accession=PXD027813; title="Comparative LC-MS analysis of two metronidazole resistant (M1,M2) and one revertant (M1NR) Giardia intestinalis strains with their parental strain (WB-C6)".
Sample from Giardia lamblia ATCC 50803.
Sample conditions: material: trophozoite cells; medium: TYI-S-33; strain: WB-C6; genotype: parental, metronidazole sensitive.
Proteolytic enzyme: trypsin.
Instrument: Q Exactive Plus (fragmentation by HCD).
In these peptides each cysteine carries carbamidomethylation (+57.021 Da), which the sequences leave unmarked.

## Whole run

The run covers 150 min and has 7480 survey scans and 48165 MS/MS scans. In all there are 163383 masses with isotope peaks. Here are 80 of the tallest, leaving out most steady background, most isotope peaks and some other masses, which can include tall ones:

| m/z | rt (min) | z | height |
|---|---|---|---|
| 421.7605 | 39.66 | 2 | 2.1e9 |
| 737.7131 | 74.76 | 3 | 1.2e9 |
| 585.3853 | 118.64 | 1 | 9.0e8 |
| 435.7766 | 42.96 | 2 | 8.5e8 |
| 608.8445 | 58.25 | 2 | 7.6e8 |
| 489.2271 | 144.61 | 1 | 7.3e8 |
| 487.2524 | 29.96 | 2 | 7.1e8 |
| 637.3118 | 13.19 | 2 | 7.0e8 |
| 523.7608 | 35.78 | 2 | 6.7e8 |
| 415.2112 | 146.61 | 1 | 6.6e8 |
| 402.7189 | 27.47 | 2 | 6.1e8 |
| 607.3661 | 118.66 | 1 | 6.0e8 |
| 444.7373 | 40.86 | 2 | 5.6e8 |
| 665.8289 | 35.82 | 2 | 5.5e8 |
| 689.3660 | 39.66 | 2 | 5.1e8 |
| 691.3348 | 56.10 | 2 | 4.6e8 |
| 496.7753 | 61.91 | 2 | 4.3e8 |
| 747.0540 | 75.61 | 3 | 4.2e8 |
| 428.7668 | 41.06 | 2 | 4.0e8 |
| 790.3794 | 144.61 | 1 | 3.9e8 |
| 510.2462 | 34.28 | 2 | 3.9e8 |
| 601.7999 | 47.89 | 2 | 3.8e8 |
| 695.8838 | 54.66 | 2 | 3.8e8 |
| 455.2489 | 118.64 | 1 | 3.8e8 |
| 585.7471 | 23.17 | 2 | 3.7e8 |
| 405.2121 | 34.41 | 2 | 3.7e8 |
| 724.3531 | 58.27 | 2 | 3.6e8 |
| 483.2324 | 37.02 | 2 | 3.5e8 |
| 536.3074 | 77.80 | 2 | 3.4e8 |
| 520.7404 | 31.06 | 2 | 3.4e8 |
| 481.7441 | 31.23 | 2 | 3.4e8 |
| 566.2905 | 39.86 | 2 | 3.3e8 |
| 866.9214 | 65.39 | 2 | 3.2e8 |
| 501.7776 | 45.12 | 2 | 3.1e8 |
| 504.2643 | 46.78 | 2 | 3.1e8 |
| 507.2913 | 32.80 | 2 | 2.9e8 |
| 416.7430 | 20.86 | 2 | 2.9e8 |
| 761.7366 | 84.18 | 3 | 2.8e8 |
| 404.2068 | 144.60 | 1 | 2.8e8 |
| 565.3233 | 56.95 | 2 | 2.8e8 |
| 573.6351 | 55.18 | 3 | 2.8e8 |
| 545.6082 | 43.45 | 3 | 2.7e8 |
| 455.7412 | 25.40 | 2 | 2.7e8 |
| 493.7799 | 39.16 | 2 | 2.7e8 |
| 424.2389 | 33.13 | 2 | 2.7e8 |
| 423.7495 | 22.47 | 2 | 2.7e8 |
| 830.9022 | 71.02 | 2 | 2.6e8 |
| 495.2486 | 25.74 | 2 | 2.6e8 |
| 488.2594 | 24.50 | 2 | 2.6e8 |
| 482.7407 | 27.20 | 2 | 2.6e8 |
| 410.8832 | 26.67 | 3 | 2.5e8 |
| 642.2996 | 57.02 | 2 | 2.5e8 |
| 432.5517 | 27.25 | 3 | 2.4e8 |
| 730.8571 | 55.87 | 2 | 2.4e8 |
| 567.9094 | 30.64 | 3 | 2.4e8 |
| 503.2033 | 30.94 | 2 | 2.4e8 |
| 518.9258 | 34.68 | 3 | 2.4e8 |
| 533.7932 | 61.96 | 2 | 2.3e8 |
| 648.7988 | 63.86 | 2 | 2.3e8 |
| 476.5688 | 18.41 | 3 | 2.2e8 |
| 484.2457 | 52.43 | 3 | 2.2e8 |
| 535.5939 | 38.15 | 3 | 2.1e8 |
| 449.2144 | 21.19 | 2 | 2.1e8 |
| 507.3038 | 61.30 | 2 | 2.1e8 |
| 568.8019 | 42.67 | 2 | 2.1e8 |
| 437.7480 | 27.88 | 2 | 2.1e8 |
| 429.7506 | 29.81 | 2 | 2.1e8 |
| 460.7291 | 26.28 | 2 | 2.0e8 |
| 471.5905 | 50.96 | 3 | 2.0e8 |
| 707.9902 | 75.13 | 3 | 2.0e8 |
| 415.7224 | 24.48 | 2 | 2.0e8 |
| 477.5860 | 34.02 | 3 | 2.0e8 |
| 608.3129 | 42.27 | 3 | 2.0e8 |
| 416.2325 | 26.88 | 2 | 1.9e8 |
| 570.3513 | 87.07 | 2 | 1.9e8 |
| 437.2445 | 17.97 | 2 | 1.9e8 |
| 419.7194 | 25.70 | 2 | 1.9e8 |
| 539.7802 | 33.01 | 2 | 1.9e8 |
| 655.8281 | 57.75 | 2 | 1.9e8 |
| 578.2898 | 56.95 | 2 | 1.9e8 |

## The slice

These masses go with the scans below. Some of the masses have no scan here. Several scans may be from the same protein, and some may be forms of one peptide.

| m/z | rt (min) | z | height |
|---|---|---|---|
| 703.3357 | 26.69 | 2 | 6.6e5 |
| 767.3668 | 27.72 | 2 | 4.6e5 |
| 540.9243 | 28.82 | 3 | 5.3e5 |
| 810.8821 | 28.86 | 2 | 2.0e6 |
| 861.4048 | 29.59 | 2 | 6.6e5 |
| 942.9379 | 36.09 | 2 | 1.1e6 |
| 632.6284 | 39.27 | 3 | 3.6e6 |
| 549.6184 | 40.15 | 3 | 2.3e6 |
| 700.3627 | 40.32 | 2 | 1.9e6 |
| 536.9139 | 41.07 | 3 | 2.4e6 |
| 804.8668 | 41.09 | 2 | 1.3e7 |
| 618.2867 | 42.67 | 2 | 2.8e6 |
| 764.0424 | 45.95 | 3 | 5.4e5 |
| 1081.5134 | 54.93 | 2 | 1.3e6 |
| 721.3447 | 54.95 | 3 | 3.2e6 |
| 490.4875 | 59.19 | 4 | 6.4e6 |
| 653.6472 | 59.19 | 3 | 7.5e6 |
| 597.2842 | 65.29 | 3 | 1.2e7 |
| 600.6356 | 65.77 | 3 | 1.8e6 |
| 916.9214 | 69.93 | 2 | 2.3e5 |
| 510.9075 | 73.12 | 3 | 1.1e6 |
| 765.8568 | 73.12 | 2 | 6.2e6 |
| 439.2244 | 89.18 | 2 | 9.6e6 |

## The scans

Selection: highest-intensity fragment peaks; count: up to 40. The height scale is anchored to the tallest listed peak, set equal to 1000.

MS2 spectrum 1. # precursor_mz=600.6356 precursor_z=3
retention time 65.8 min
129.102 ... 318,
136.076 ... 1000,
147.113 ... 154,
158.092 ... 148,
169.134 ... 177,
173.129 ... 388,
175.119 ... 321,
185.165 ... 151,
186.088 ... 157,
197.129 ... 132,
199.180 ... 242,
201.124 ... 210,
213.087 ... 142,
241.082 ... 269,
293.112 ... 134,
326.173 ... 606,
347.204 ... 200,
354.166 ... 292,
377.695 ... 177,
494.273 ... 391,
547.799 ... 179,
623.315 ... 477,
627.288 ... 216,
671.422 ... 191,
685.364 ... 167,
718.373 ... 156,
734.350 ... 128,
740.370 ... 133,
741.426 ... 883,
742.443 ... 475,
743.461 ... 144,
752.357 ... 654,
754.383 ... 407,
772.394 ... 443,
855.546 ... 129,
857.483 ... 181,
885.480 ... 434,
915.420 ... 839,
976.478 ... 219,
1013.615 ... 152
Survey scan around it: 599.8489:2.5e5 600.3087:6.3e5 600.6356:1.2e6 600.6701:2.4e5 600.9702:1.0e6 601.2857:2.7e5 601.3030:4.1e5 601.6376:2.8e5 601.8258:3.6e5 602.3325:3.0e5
Proposed peptide: LRGETQSLYEEFATR, high
Fragment assignments: immonium Y (136.076); y7 (915.420); y6 (752.357); y5 (623.315); b7 (772.394); b8 (885.480); b7-H2O (754.383); y4 (494.273); internal SL-CO (173.129); y1 (175.119); internal SL (201.124); y3 (347.204); a8 (857.483); b7-H2O²⁺ (377.695); b6 (685.364); y1-NH3 (158.092); internal YE (293.112); y6-H2O (734.350)

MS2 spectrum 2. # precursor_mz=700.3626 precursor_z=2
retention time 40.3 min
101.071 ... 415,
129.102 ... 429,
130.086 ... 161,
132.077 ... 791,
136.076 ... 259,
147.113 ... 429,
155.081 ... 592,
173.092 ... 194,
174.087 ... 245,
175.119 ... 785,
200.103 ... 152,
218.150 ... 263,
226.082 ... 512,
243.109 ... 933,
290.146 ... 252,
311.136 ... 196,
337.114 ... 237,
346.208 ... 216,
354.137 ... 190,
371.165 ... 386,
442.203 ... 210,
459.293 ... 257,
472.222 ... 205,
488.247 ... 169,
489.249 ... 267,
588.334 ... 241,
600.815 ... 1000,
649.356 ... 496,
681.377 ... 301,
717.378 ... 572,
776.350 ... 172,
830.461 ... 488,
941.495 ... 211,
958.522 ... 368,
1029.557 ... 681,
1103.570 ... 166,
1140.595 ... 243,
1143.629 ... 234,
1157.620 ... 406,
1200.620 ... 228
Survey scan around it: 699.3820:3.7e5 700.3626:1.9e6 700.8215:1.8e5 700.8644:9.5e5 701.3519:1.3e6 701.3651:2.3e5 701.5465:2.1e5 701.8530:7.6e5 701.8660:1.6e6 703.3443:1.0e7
Proposed peptide: NQQAQIEELQAK, high
Fragment assignments: b2 (243.109); y9 (1029.557); y6 (717.378); b2-NH3 (226.082); y7 (830.461); y1 (147.113); y1-H2O (129.102); immonium Q (101.071); y10 (1157.620); b3 (371.165); y8 (958.522); y2 (218.150); y4 (459.293); y10-NH3 (1140.595); y5 (588.334); y3 (346.208); y8-NH3 (941.495); b4 (442.203); b3-NH3 (354.137); y1-NH3 (130.086); internal QA (200.103)

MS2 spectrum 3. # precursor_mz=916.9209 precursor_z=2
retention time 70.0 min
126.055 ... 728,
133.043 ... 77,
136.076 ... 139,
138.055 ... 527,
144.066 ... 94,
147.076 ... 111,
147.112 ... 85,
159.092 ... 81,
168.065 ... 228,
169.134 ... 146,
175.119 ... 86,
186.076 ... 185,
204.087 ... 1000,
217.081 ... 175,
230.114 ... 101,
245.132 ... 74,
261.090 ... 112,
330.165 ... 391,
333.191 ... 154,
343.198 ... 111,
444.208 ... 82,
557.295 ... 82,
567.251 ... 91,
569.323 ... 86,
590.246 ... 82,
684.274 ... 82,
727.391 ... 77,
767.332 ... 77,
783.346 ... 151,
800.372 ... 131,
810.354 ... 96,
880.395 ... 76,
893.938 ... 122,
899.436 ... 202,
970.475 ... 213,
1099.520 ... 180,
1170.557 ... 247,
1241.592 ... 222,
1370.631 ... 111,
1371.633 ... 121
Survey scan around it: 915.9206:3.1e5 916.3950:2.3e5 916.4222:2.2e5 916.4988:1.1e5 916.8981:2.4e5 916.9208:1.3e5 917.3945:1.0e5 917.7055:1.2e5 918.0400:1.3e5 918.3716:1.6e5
Proposed peptide: TDLMEAAEAGDSAHVWK picked at isotope +2, high
Fragment assignments: b3 (330.165); y11 (1170.557); y12 (1241.592); y9 (970.475); y8 (899.436); y10 (1099.520); b2 (217.081); y2 (333.191); y13 isotope (1371.633); y13 (1370.631); y4 (569.323); y1 (147.112); b5 (590.246); immonium W (159.092); y6 (727.391)

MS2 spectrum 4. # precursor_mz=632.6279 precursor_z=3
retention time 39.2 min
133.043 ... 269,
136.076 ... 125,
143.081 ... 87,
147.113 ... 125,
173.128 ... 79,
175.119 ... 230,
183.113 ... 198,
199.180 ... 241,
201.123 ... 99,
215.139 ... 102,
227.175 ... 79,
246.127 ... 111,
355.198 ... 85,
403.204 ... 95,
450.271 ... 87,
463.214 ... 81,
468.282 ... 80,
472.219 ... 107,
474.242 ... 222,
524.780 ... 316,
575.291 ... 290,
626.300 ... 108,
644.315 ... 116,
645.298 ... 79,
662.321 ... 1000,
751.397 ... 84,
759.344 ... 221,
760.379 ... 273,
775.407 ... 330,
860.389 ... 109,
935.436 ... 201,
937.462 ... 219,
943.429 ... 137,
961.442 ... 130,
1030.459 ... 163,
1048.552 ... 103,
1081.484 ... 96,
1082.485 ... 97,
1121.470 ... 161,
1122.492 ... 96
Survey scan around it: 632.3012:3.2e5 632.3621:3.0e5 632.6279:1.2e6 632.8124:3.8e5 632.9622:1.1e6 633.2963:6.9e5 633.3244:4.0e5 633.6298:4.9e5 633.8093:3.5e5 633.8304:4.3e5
Proposed peptide: MRENLDTTCISTANNR, high
Fragment assignments: y6 (662.321); y7 (775.407); y5 (575.291); immonium C(cam) (133.043); y1 (175.119); y4 (474.242); b6 (759.344); y8 (935.436); internal IS-H2O (183.113); b9 (1121.470); b8-H2O (943.429); b8 (961.442); b5 (644.315); b7 (860.389); b5-H2O (626.300); b8-H2O²⁺ (472.219); internal IS (201.123); y3 (403.204); internal IS-CO (173.128); y6-NH3 (645.298)

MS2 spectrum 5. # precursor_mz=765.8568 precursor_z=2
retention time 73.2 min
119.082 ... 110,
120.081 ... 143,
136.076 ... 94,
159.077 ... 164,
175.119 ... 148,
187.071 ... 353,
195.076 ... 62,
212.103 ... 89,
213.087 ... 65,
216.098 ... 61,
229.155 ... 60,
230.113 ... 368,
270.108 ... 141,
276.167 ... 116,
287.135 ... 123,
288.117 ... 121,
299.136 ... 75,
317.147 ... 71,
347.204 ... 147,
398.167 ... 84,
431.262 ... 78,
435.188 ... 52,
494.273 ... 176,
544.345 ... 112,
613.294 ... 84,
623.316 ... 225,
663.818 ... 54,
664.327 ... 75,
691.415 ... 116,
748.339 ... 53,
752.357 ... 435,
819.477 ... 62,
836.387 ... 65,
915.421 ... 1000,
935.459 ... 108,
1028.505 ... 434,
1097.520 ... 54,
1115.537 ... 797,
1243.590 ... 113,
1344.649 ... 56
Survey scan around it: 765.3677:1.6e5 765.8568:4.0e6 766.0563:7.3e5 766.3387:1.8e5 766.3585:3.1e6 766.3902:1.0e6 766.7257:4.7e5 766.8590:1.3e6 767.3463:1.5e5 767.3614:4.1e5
Compared with scan 1, the neutral mass is about 269.19 Da lighter. The peaks in common include that scan's y1, y3, y4, y5, y6 and y7.
Proposed peptide: GETQSLYEEFATR, high
Fragment assignments: y7 (915.421); y9 (1115.537); y6 (752.357); y8 (1028.505); internal TQ (230.113); b2 (187.071); y5 (623.316); y4 (494.273); a2 (159.077); y1 (175.119); y3 (347.204); immonium F (120.081); b3-H2O (270.108); b3 (288.117); y2 (276.167); y10 (1243.590); immonium Y (136.076); internal TQ-H2O (212.103); b4-H2O (398.167); y10-H2O²⁺ (613.294); internal TQS-H2O (299.136); internal TQS (317.147); internal QS (216.098); y11 (1344.649); y11-H2O²⁺ (663.818); y9-H2O (1097.520)

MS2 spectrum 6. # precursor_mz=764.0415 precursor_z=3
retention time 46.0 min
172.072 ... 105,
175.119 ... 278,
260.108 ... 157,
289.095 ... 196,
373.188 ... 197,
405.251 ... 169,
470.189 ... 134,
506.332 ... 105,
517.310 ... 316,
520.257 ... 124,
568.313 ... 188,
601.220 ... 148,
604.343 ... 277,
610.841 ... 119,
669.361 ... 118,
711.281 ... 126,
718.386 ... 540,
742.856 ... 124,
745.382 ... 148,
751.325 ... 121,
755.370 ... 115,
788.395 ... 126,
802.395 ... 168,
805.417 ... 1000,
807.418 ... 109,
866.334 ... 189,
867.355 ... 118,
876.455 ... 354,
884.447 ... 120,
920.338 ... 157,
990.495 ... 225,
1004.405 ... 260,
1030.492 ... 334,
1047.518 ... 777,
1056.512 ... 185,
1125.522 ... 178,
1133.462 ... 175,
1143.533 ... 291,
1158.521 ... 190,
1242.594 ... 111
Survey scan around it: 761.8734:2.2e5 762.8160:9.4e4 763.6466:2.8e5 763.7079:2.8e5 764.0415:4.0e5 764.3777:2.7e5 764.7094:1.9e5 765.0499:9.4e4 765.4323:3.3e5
Proposed peptide: KYLYTSQGDSVGNASNSGTALR picked at isotope +1, high
Fragment assignments: y8 (805.417); y11 (1047.518); y7 (718.386); y9 (876.455); y11-NH3 (1030.492); y5 (517.310); b10 (1143.533); y1 (175.119); y6 (604.343); y10 (990.495); b4 (568.313); b10-H2O (1125.522); b3 (405.251); y8-NH3 (788.395); b14²⁺ (742.856); b7 (884.447); b5 (669.361); b11 (1242.594); internal GN (172.072)

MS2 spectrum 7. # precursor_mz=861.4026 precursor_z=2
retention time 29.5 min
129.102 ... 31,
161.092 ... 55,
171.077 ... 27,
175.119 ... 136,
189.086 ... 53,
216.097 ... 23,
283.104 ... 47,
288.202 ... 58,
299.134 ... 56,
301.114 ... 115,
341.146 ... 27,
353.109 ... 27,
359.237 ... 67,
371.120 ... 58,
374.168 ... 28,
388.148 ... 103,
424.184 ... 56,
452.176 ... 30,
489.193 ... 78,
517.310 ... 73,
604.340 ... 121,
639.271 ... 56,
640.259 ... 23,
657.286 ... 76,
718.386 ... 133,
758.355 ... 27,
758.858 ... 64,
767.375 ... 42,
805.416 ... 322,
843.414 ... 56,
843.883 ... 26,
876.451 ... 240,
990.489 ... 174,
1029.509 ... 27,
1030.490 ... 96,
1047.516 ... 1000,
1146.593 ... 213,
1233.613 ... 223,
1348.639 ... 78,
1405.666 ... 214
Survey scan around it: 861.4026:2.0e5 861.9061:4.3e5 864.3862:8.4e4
Proposed peptide: TSQGDSVGNASNSGTALR, high
Fragment assignments: y11 (1047.516); y8 (805.416); y9 (876.451); y13 (1233.613); y15 (1405.666); y12 (1146.593); y10 (990.489); y1 (175.119); y7 (718.386); y6 (604.340); internal QGD (301.114); internal SQGD (388.148); y11-NH3 (1030.490); y14 (1348.639); b5 (489.193); b7-H2O (657.286); y5 (517.310); y3 (359.237); y16-NH3²⁺ (758.858); y2 (288.202); b3-H2O (299.134); a2 (161.092); b2 (189.086); b4 (374.168); y16-H2O²⁺ (758.355); b2-H2O (171.077); y11-H2O (1029.509); internal SQ (216.097)

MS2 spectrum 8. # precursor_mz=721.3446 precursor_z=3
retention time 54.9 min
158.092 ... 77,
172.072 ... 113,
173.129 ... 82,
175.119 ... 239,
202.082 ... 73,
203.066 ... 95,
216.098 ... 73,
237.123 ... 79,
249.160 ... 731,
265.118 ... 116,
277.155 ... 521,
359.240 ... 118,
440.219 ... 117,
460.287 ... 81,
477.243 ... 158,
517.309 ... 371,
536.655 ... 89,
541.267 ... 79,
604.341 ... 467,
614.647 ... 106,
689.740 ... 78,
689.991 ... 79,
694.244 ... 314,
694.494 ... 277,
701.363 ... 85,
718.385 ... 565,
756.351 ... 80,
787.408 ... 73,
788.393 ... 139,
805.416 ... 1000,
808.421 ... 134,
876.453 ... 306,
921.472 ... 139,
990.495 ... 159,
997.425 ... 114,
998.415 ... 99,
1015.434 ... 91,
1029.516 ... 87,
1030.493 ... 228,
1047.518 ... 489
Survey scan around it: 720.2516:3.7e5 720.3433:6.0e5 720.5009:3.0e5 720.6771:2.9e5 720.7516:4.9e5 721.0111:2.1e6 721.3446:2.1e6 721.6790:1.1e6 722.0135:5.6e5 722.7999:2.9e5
Proposed peptide: YLYTSQGDSVGNASNSGTALR picked at isotope +1, high
Fragment assignments: y8 (805.416); a2 (249.160); y7 (718.385); b2 (277.155); y11 (1047.518); y6 (604.341); y5 (517.309); y9 (876.453); y1 (175.119); y11-NH3 (1030.493); y10 (990.495); y8-NH3 (788.393); y3 (359.240); b3 (440.219); internal YT (265.118); b9-H2O (997.425); internal GN (172.072); b9-NH3 (998.415); internal DS (203.066); b9 (1015.434); y11-H2O (1029.516); y7-NH3 (701.363); y4 (460.287); b6 (756.351); internal YT-CO (237.123); b4 (541.267); y1-NH3 (158.092); internal SN (202.082); internal SQ (216.098); y8-H2O (787.408)

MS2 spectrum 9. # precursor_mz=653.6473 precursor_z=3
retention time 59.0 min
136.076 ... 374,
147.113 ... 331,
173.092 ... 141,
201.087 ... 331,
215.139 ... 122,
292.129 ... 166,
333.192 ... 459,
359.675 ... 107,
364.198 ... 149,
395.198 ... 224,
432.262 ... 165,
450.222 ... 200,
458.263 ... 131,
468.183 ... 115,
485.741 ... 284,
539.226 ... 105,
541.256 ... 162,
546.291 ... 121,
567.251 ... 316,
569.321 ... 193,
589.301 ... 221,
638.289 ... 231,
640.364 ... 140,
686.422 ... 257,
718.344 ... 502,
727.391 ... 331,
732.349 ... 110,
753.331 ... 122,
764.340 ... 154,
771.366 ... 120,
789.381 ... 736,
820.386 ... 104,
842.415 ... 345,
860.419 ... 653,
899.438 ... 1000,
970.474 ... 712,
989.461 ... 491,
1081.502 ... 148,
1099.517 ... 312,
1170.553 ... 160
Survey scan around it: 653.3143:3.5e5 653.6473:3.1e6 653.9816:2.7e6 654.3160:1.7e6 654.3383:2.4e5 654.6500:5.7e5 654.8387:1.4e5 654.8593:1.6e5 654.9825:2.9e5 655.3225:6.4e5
Proposed peptide: KTDLMEAAEAGDSAHVWK, high
Fragment assignments: y8 (899.438); b7 (789.381); y9 (970.474); b8 (860.419); b6 (718.344); b9 (989.461); y2 (333.192); y7 (842.415); y6 (727.391); y1 (147.113); internal EA (201.087); y10 (1099.517); y9²⁺ (485.741); b7²⁺ (395.198); b5 (589.301); y8²⁺ (450.222); y4 (569.321); y3 (432.262); y10-H2O²⁺ (541.256); y11 (1170.553); b15²⁺ (764.340); y6²⁺ (364.198); y10-H2O (1081.502); b3²⁺ (173.092); b4 (458.263); b7-H2O (771.366); b6²⁺ (359.675)

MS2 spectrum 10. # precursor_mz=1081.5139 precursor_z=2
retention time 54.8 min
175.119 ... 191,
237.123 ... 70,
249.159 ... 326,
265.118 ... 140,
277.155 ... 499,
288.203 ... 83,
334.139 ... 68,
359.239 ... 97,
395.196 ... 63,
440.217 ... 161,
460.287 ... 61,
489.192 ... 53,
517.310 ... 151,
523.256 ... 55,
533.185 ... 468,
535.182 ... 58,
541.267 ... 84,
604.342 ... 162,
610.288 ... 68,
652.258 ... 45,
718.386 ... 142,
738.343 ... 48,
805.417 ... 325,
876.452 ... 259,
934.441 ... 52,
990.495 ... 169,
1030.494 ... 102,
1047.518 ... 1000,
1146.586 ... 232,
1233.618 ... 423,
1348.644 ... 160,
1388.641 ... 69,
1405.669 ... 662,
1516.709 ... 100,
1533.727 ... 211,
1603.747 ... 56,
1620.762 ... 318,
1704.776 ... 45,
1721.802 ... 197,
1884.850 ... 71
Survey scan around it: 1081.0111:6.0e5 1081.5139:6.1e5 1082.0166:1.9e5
Proposed peptide: YLYTSQGDSVGNASNSGTALR picked at isotope +1, high
Fragment assignments: y11 (1047.518); y15 (1405.669); b2 (277.155); y13 (1233.618); a2 (249.159); y8 (805.417); y17 (1620.762); y9 (876.452); y12 (1146.586); y16 (1533.727); y18 (1721.802); y1 (175.119); y10 (990.495); y6 (604.342); b3 (440.217); y14 (1348.644); y5 (517.310); y7 (718.386); internal YT (265.118); y11-NH3 (1030.494); y16-NH3 (1516.709); y3 (359.239); b4 (541.267); y2 (288.203); internal YT-CO (237.123); y15-NH3 (1388.641); b5-H2O (610.288); y4 (460.287); b4-H2O (523.256); b6-H2O (738.343); y18-NH3 (1704.776)

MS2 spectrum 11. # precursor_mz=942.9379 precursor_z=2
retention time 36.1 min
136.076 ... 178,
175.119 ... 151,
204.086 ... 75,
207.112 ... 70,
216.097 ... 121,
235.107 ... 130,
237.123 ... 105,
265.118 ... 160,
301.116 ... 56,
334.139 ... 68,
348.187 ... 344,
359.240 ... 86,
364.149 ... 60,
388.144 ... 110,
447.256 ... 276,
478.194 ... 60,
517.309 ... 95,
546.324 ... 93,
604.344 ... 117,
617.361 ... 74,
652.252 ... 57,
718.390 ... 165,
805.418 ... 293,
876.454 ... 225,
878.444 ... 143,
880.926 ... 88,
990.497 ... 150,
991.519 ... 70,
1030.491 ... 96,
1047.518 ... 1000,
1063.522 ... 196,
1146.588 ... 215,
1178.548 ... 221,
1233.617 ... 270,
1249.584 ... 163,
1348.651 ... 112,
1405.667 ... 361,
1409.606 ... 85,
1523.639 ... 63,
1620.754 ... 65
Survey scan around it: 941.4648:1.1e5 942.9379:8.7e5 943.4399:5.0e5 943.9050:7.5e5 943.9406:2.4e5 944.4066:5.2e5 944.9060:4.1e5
Compared with scan 7, the neutral mass is about 163.07 Da heavier. Shared peaks include that scan's y8, y9, y10, y11, y12, y13, y14 and y15. Moved by the same mass: scan 7's b5 to 652.252 (b6 here).
Proposed peptide: YTSQGDSVGNASNSGTALR, high
Fragment assignments: y11 (1047.518); y15 (1405.667); y8 (805.418); y13 (1233.617); y9 (876.454); y12 (1146.588); immonium Y (136.076); y7 (718.390); b2 (265.118); y1 (175.119); y10 (990.497); internal SQ (216.097); y6 (604.344); y14 (1348.651); internal SQGD (388.144); a2 (237.123); y11-NH3 (1030.491); y5 (517.309); y3 (359.240); b3-H2O (334.139); y17 (1620.754); b6 (652.252); internal QGD (301.116)

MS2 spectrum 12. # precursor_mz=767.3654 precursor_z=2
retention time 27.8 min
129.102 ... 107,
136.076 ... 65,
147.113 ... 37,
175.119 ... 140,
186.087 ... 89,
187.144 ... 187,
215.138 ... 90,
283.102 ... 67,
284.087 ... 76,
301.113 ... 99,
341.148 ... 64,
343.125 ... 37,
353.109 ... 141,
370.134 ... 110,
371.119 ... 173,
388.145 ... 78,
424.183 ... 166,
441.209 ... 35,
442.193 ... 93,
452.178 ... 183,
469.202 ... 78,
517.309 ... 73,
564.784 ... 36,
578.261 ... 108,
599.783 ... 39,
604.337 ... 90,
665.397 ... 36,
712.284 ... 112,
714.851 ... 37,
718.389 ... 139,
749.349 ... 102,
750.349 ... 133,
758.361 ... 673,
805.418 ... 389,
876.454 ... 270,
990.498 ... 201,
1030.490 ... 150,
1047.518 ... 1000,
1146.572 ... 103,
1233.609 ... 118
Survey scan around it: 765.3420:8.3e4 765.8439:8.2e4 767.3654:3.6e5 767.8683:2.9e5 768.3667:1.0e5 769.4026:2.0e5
Relative to scan 7, the neutral mass is about 188.07 Da lighter. Shared peaks include that scan's y6, y7, y8, y9, y10, y11, y12 and y13. Shifted by that mass: that scan's b4 to 186.087 (b2 here), b5 to 301.113 (b3 here).
Proposed peptide: QGDSVGNASNSGTALR, high
Fragment assignments: y11 (1047.518); precursor-H2O²⁺ (758.361); y8 (805.418); y9 (876.454); y10 (990.498); b4-NH3 (371.119); y11-NH3 (1030.490); y1 (175.119); y7 (718.389); y13 (1233.609); b8-NH3 (712.284); b4-H2O (370.134); y12 (1146.572); b3 (301.113); y6 (604.337); b2 (186.087); b4 (388.145); b5-H2O (469.202); b3-NH3 (284.087); y5 (517.309); b3-H2O (283.102); y12-H2O²⁺ (564.784)

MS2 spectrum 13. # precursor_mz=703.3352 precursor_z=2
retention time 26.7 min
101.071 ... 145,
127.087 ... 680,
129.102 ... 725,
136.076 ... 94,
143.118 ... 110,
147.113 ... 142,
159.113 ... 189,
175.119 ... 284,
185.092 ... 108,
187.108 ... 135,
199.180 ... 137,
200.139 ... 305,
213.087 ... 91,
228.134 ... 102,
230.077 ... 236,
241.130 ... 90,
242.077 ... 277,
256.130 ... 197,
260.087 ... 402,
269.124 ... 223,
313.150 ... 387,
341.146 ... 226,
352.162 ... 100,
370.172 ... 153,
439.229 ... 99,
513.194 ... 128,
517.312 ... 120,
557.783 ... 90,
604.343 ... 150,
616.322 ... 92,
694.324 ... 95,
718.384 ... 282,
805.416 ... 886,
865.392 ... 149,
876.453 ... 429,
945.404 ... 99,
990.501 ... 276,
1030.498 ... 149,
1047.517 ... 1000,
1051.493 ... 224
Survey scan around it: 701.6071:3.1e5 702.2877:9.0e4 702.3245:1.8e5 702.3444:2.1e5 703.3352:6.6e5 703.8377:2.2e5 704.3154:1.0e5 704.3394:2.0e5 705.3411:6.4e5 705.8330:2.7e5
Against scan 12, the neutral mass is about 128.06 Da lighter. Shared peaks include that scan's y1, y5, y6, y7, y8, y9, y10 and y11. Moved by the same mass: that scan's b4 to 260.087 (b3 here).
Proposed peptide: GDSVGNASNSGTALR, high
Fragment assignments: y11 (1047.517); y8 (805.416); y9 (876.453); b3 (260.087); y1 (175.119); y7 (718.384); b3-H2O (242.077); y10 (990.501); b4-H2O (341.146); internal SV-CO (159.113); y6 (604.343); y11-NH3 (1030.498); internal SV (187.108); b6-NH3 (513.194); y5 (517.312)

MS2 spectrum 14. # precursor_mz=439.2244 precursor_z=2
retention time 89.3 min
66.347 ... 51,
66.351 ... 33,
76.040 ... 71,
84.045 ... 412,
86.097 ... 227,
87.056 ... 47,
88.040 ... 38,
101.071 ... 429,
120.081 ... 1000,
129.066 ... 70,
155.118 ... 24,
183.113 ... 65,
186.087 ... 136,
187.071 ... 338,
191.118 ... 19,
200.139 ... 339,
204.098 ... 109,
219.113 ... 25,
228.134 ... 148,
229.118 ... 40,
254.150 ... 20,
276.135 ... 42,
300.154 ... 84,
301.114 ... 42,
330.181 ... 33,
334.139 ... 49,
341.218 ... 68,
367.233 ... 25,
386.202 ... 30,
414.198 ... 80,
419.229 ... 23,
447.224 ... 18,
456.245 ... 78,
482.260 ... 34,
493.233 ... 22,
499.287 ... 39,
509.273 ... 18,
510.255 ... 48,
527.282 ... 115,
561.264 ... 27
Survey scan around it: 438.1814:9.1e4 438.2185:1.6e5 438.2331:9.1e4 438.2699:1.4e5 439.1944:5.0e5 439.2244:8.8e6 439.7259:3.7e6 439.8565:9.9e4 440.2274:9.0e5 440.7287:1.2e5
Proposed peptide: NLLDAFQG, high
Fragment assignments: immonium F (120.081); immonium Q (101.071); immonium Q-NH3 (84.045); a2 (200.139); y2-NH3 (187.071); immonium L/I (86.097); b2 (228.134); y2-H2O (186.087); b5 (527.282); y2 (204.098); internal LDA (300.154); b4 (456.245); y1 (76.040); b3 (341.218); y3-NH3 (334.139); b5-NH3 (510.255); a1 (87.056); internal FQ (276.135); internal LD (229.118); a5 (499.287); immonium D (88.040); internal AF (219.113); internal AF-CO (191.118); internal LDAF (447.224); b5-H2O (509.273)

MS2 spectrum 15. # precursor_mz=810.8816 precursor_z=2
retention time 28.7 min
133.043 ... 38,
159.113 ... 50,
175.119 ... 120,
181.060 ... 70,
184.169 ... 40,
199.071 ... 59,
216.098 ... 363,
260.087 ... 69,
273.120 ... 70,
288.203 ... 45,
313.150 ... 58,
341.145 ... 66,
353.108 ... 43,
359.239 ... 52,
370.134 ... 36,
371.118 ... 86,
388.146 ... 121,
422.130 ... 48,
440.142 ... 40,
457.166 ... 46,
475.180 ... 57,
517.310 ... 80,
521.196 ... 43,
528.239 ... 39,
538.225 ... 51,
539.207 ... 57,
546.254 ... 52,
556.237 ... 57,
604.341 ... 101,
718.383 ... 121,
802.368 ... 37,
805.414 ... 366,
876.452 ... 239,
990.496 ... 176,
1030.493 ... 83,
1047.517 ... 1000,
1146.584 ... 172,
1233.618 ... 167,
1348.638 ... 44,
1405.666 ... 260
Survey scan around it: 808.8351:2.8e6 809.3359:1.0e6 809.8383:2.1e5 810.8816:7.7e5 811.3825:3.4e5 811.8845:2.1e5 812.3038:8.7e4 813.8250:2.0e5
Compared with scan 12, the neutral mass is about 87.03 Da heavier. Recurring here: scan 12's y6, y7, y8, y9, y10, y11, y12 and y13. Shifted by that mass: that scan's b2 to 273.120 (b3 here), b3 to 388.146 (b4 here), b4 to 475.180 (b5 here).
Proposed peptide: SQGDSVGNASNSGTALR, high
Fragment assignments: y11 (1047.517); y8 (805.414); b2 (216.098); y15 (1405.666); y9 (876.452); y10 (990.496); y12 (1146.584); y13 (1233.618); b4 (388.146); y7 (718.383); y1 (175.119); y6 (604.341); b4-NH3 (371.118); y11-NH3 (1030.493); y5 (517.310); b3 (273.120); internal GDS (260.087); b2-NH3 (199.071); b5 (475.180); b6-H2O (556.237); y3 (359.239); b5-H2O (457.166); y2 (288.203); y14 (1348.638); precursor-NH3²⁺ (802.368); b4-H2O (370.134)

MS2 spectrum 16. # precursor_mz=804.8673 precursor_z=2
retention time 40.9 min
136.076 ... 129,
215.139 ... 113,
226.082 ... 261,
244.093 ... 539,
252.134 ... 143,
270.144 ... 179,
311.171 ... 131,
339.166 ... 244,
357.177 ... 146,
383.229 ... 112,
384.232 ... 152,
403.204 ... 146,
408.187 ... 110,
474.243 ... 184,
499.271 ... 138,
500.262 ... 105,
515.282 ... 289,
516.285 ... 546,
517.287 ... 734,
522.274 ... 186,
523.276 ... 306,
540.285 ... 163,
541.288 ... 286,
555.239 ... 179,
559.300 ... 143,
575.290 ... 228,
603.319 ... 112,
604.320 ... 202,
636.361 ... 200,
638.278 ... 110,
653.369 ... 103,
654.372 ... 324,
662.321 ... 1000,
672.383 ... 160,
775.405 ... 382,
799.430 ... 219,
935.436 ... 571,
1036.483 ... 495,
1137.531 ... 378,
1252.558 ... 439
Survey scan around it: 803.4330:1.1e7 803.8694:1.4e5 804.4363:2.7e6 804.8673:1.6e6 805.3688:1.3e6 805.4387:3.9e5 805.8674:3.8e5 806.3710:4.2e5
Against scan 4, this peptide measures about 287.14 Da lighter. The peaks in common include scan 4's y3, y4, y5, y6, y7 and y8. Moved by the same mass: that scan's b5 to 357.177 (b3 here).
Proposed peptide: ENLDTTCISTANNR, high
Fragment assignments: y6 (662.321); y8 (935.436); b2 (244.093); y9 (1036.483); y11 (1252.558); y7 (775.405); y10 (1137.531); b2-H2O (226.082); b3-H2O (339.166); y5 (575.290); y4 (474.243); b5-H2O (555.239); b3 (357.177); y3 (403.204)

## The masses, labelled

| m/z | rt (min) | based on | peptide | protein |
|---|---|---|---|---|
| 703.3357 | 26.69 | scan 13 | GDSVGNASNSGTALR | Ankyrin repeat protein 1 (A8BPT2) |
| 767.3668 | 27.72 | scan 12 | QGDSVGNASNSGTALR | Ankyrin repeat protein 1 (A8BPT2) |
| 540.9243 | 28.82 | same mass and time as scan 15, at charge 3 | SQGDSVGNASNSGTALR | Ankyrin repeat protein 1 (A8BPT2) |
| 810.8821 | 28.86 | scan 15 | SQGDSVGNASNSGTALR | Ankyrin repeat protein 1 (A8BPT2) |
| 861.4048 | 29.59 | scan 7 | TSQGDSVGNASNSGTALR | Ankyrin repeat protein 1 (A8BPT2) |
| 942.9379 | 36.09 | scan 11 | YTSQGDSVGNASNSGTALR | Ankyrin repeat protein 1 (A8BPT2) |
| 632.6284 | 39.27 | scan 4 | MRENLDTTCISTANNR | Ankyrin repeat protein 1 (A8BPT2) |
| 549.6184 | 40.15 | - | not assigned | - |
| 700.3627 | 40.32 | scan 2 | NQQAQIEELQAK | Ankyrin repeat protein 1 (A8BPT2) |
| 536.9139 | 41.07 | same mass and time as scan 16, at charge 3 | ENLDTTCISTANNR | Ankyrin repeat protein 1 (A8BPT2) |
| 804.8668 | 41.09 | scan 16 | ENLDTTCISTANNR | Ankyrin repeat protein 1 (A8BPT2) |
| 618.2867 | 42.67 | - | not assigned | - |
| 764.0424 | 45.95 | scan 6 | KYLYTSQGDSVGNASNSGTALR picked at isotope +1 | Ankyrin repeat protein 1 (A8BPT2) |
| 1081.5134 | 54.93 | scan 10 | YLYTSQGDSVGNASNSGTALR picked at isotope +1 | Ankyrin repeat protein 1 (A8BPT2) |
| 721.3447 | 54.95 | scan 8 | YLYTSQGDSVGNASNSGTALR picked at isotope +1 | Ankyrin repeat protein 1 (A8BPT2) |
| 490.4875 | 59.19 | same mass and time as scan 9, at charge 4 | KTDLMEAAEAGDSAHVWK | Ankyrin repeat protein 1 (A8BPT2) |
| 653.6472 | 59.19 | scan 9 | KTDLMEAAEAGDSAHVWK | Ankyrin repeat protein 1 (A8BPT2) |
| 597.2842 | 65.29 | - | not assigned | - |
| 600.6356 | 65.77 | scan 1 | LRGETQSLYEEFATR | Ankyrin repeat protein 1 (A8BPT2) |
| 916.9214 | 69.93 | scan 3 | TDLMEAAEAGDSAHVWK picked at isotope +2 | Ankyrin repeat protein 1 (A8BPT2) |
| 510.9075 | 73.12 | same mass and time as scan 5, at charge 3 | GETQSLYEEFATR | Ankyrin repeat protein 1 (A8BPT2) |
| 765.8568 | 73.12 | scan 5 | GETQSLYEEFATR | Ankyrin repeat protein 1 (A8BPT2) |
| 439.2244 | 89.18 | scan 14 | NLLDAFQG | Ankyrin repeat protein 1 (A8BPT2) |

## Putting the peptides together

- Scans 1, 2, 3, 4, 5, 6, 7, 8, 9, 10, 11, 12, 13, 14, 15 and 16: 15 peptides of Ankyrin repeat protein 1 (GL50803_0017551, A8BPT2). These scans cover residues 754-765, 797-811, 849-870, 907-940 and 1067-1074 of its 1074 residues.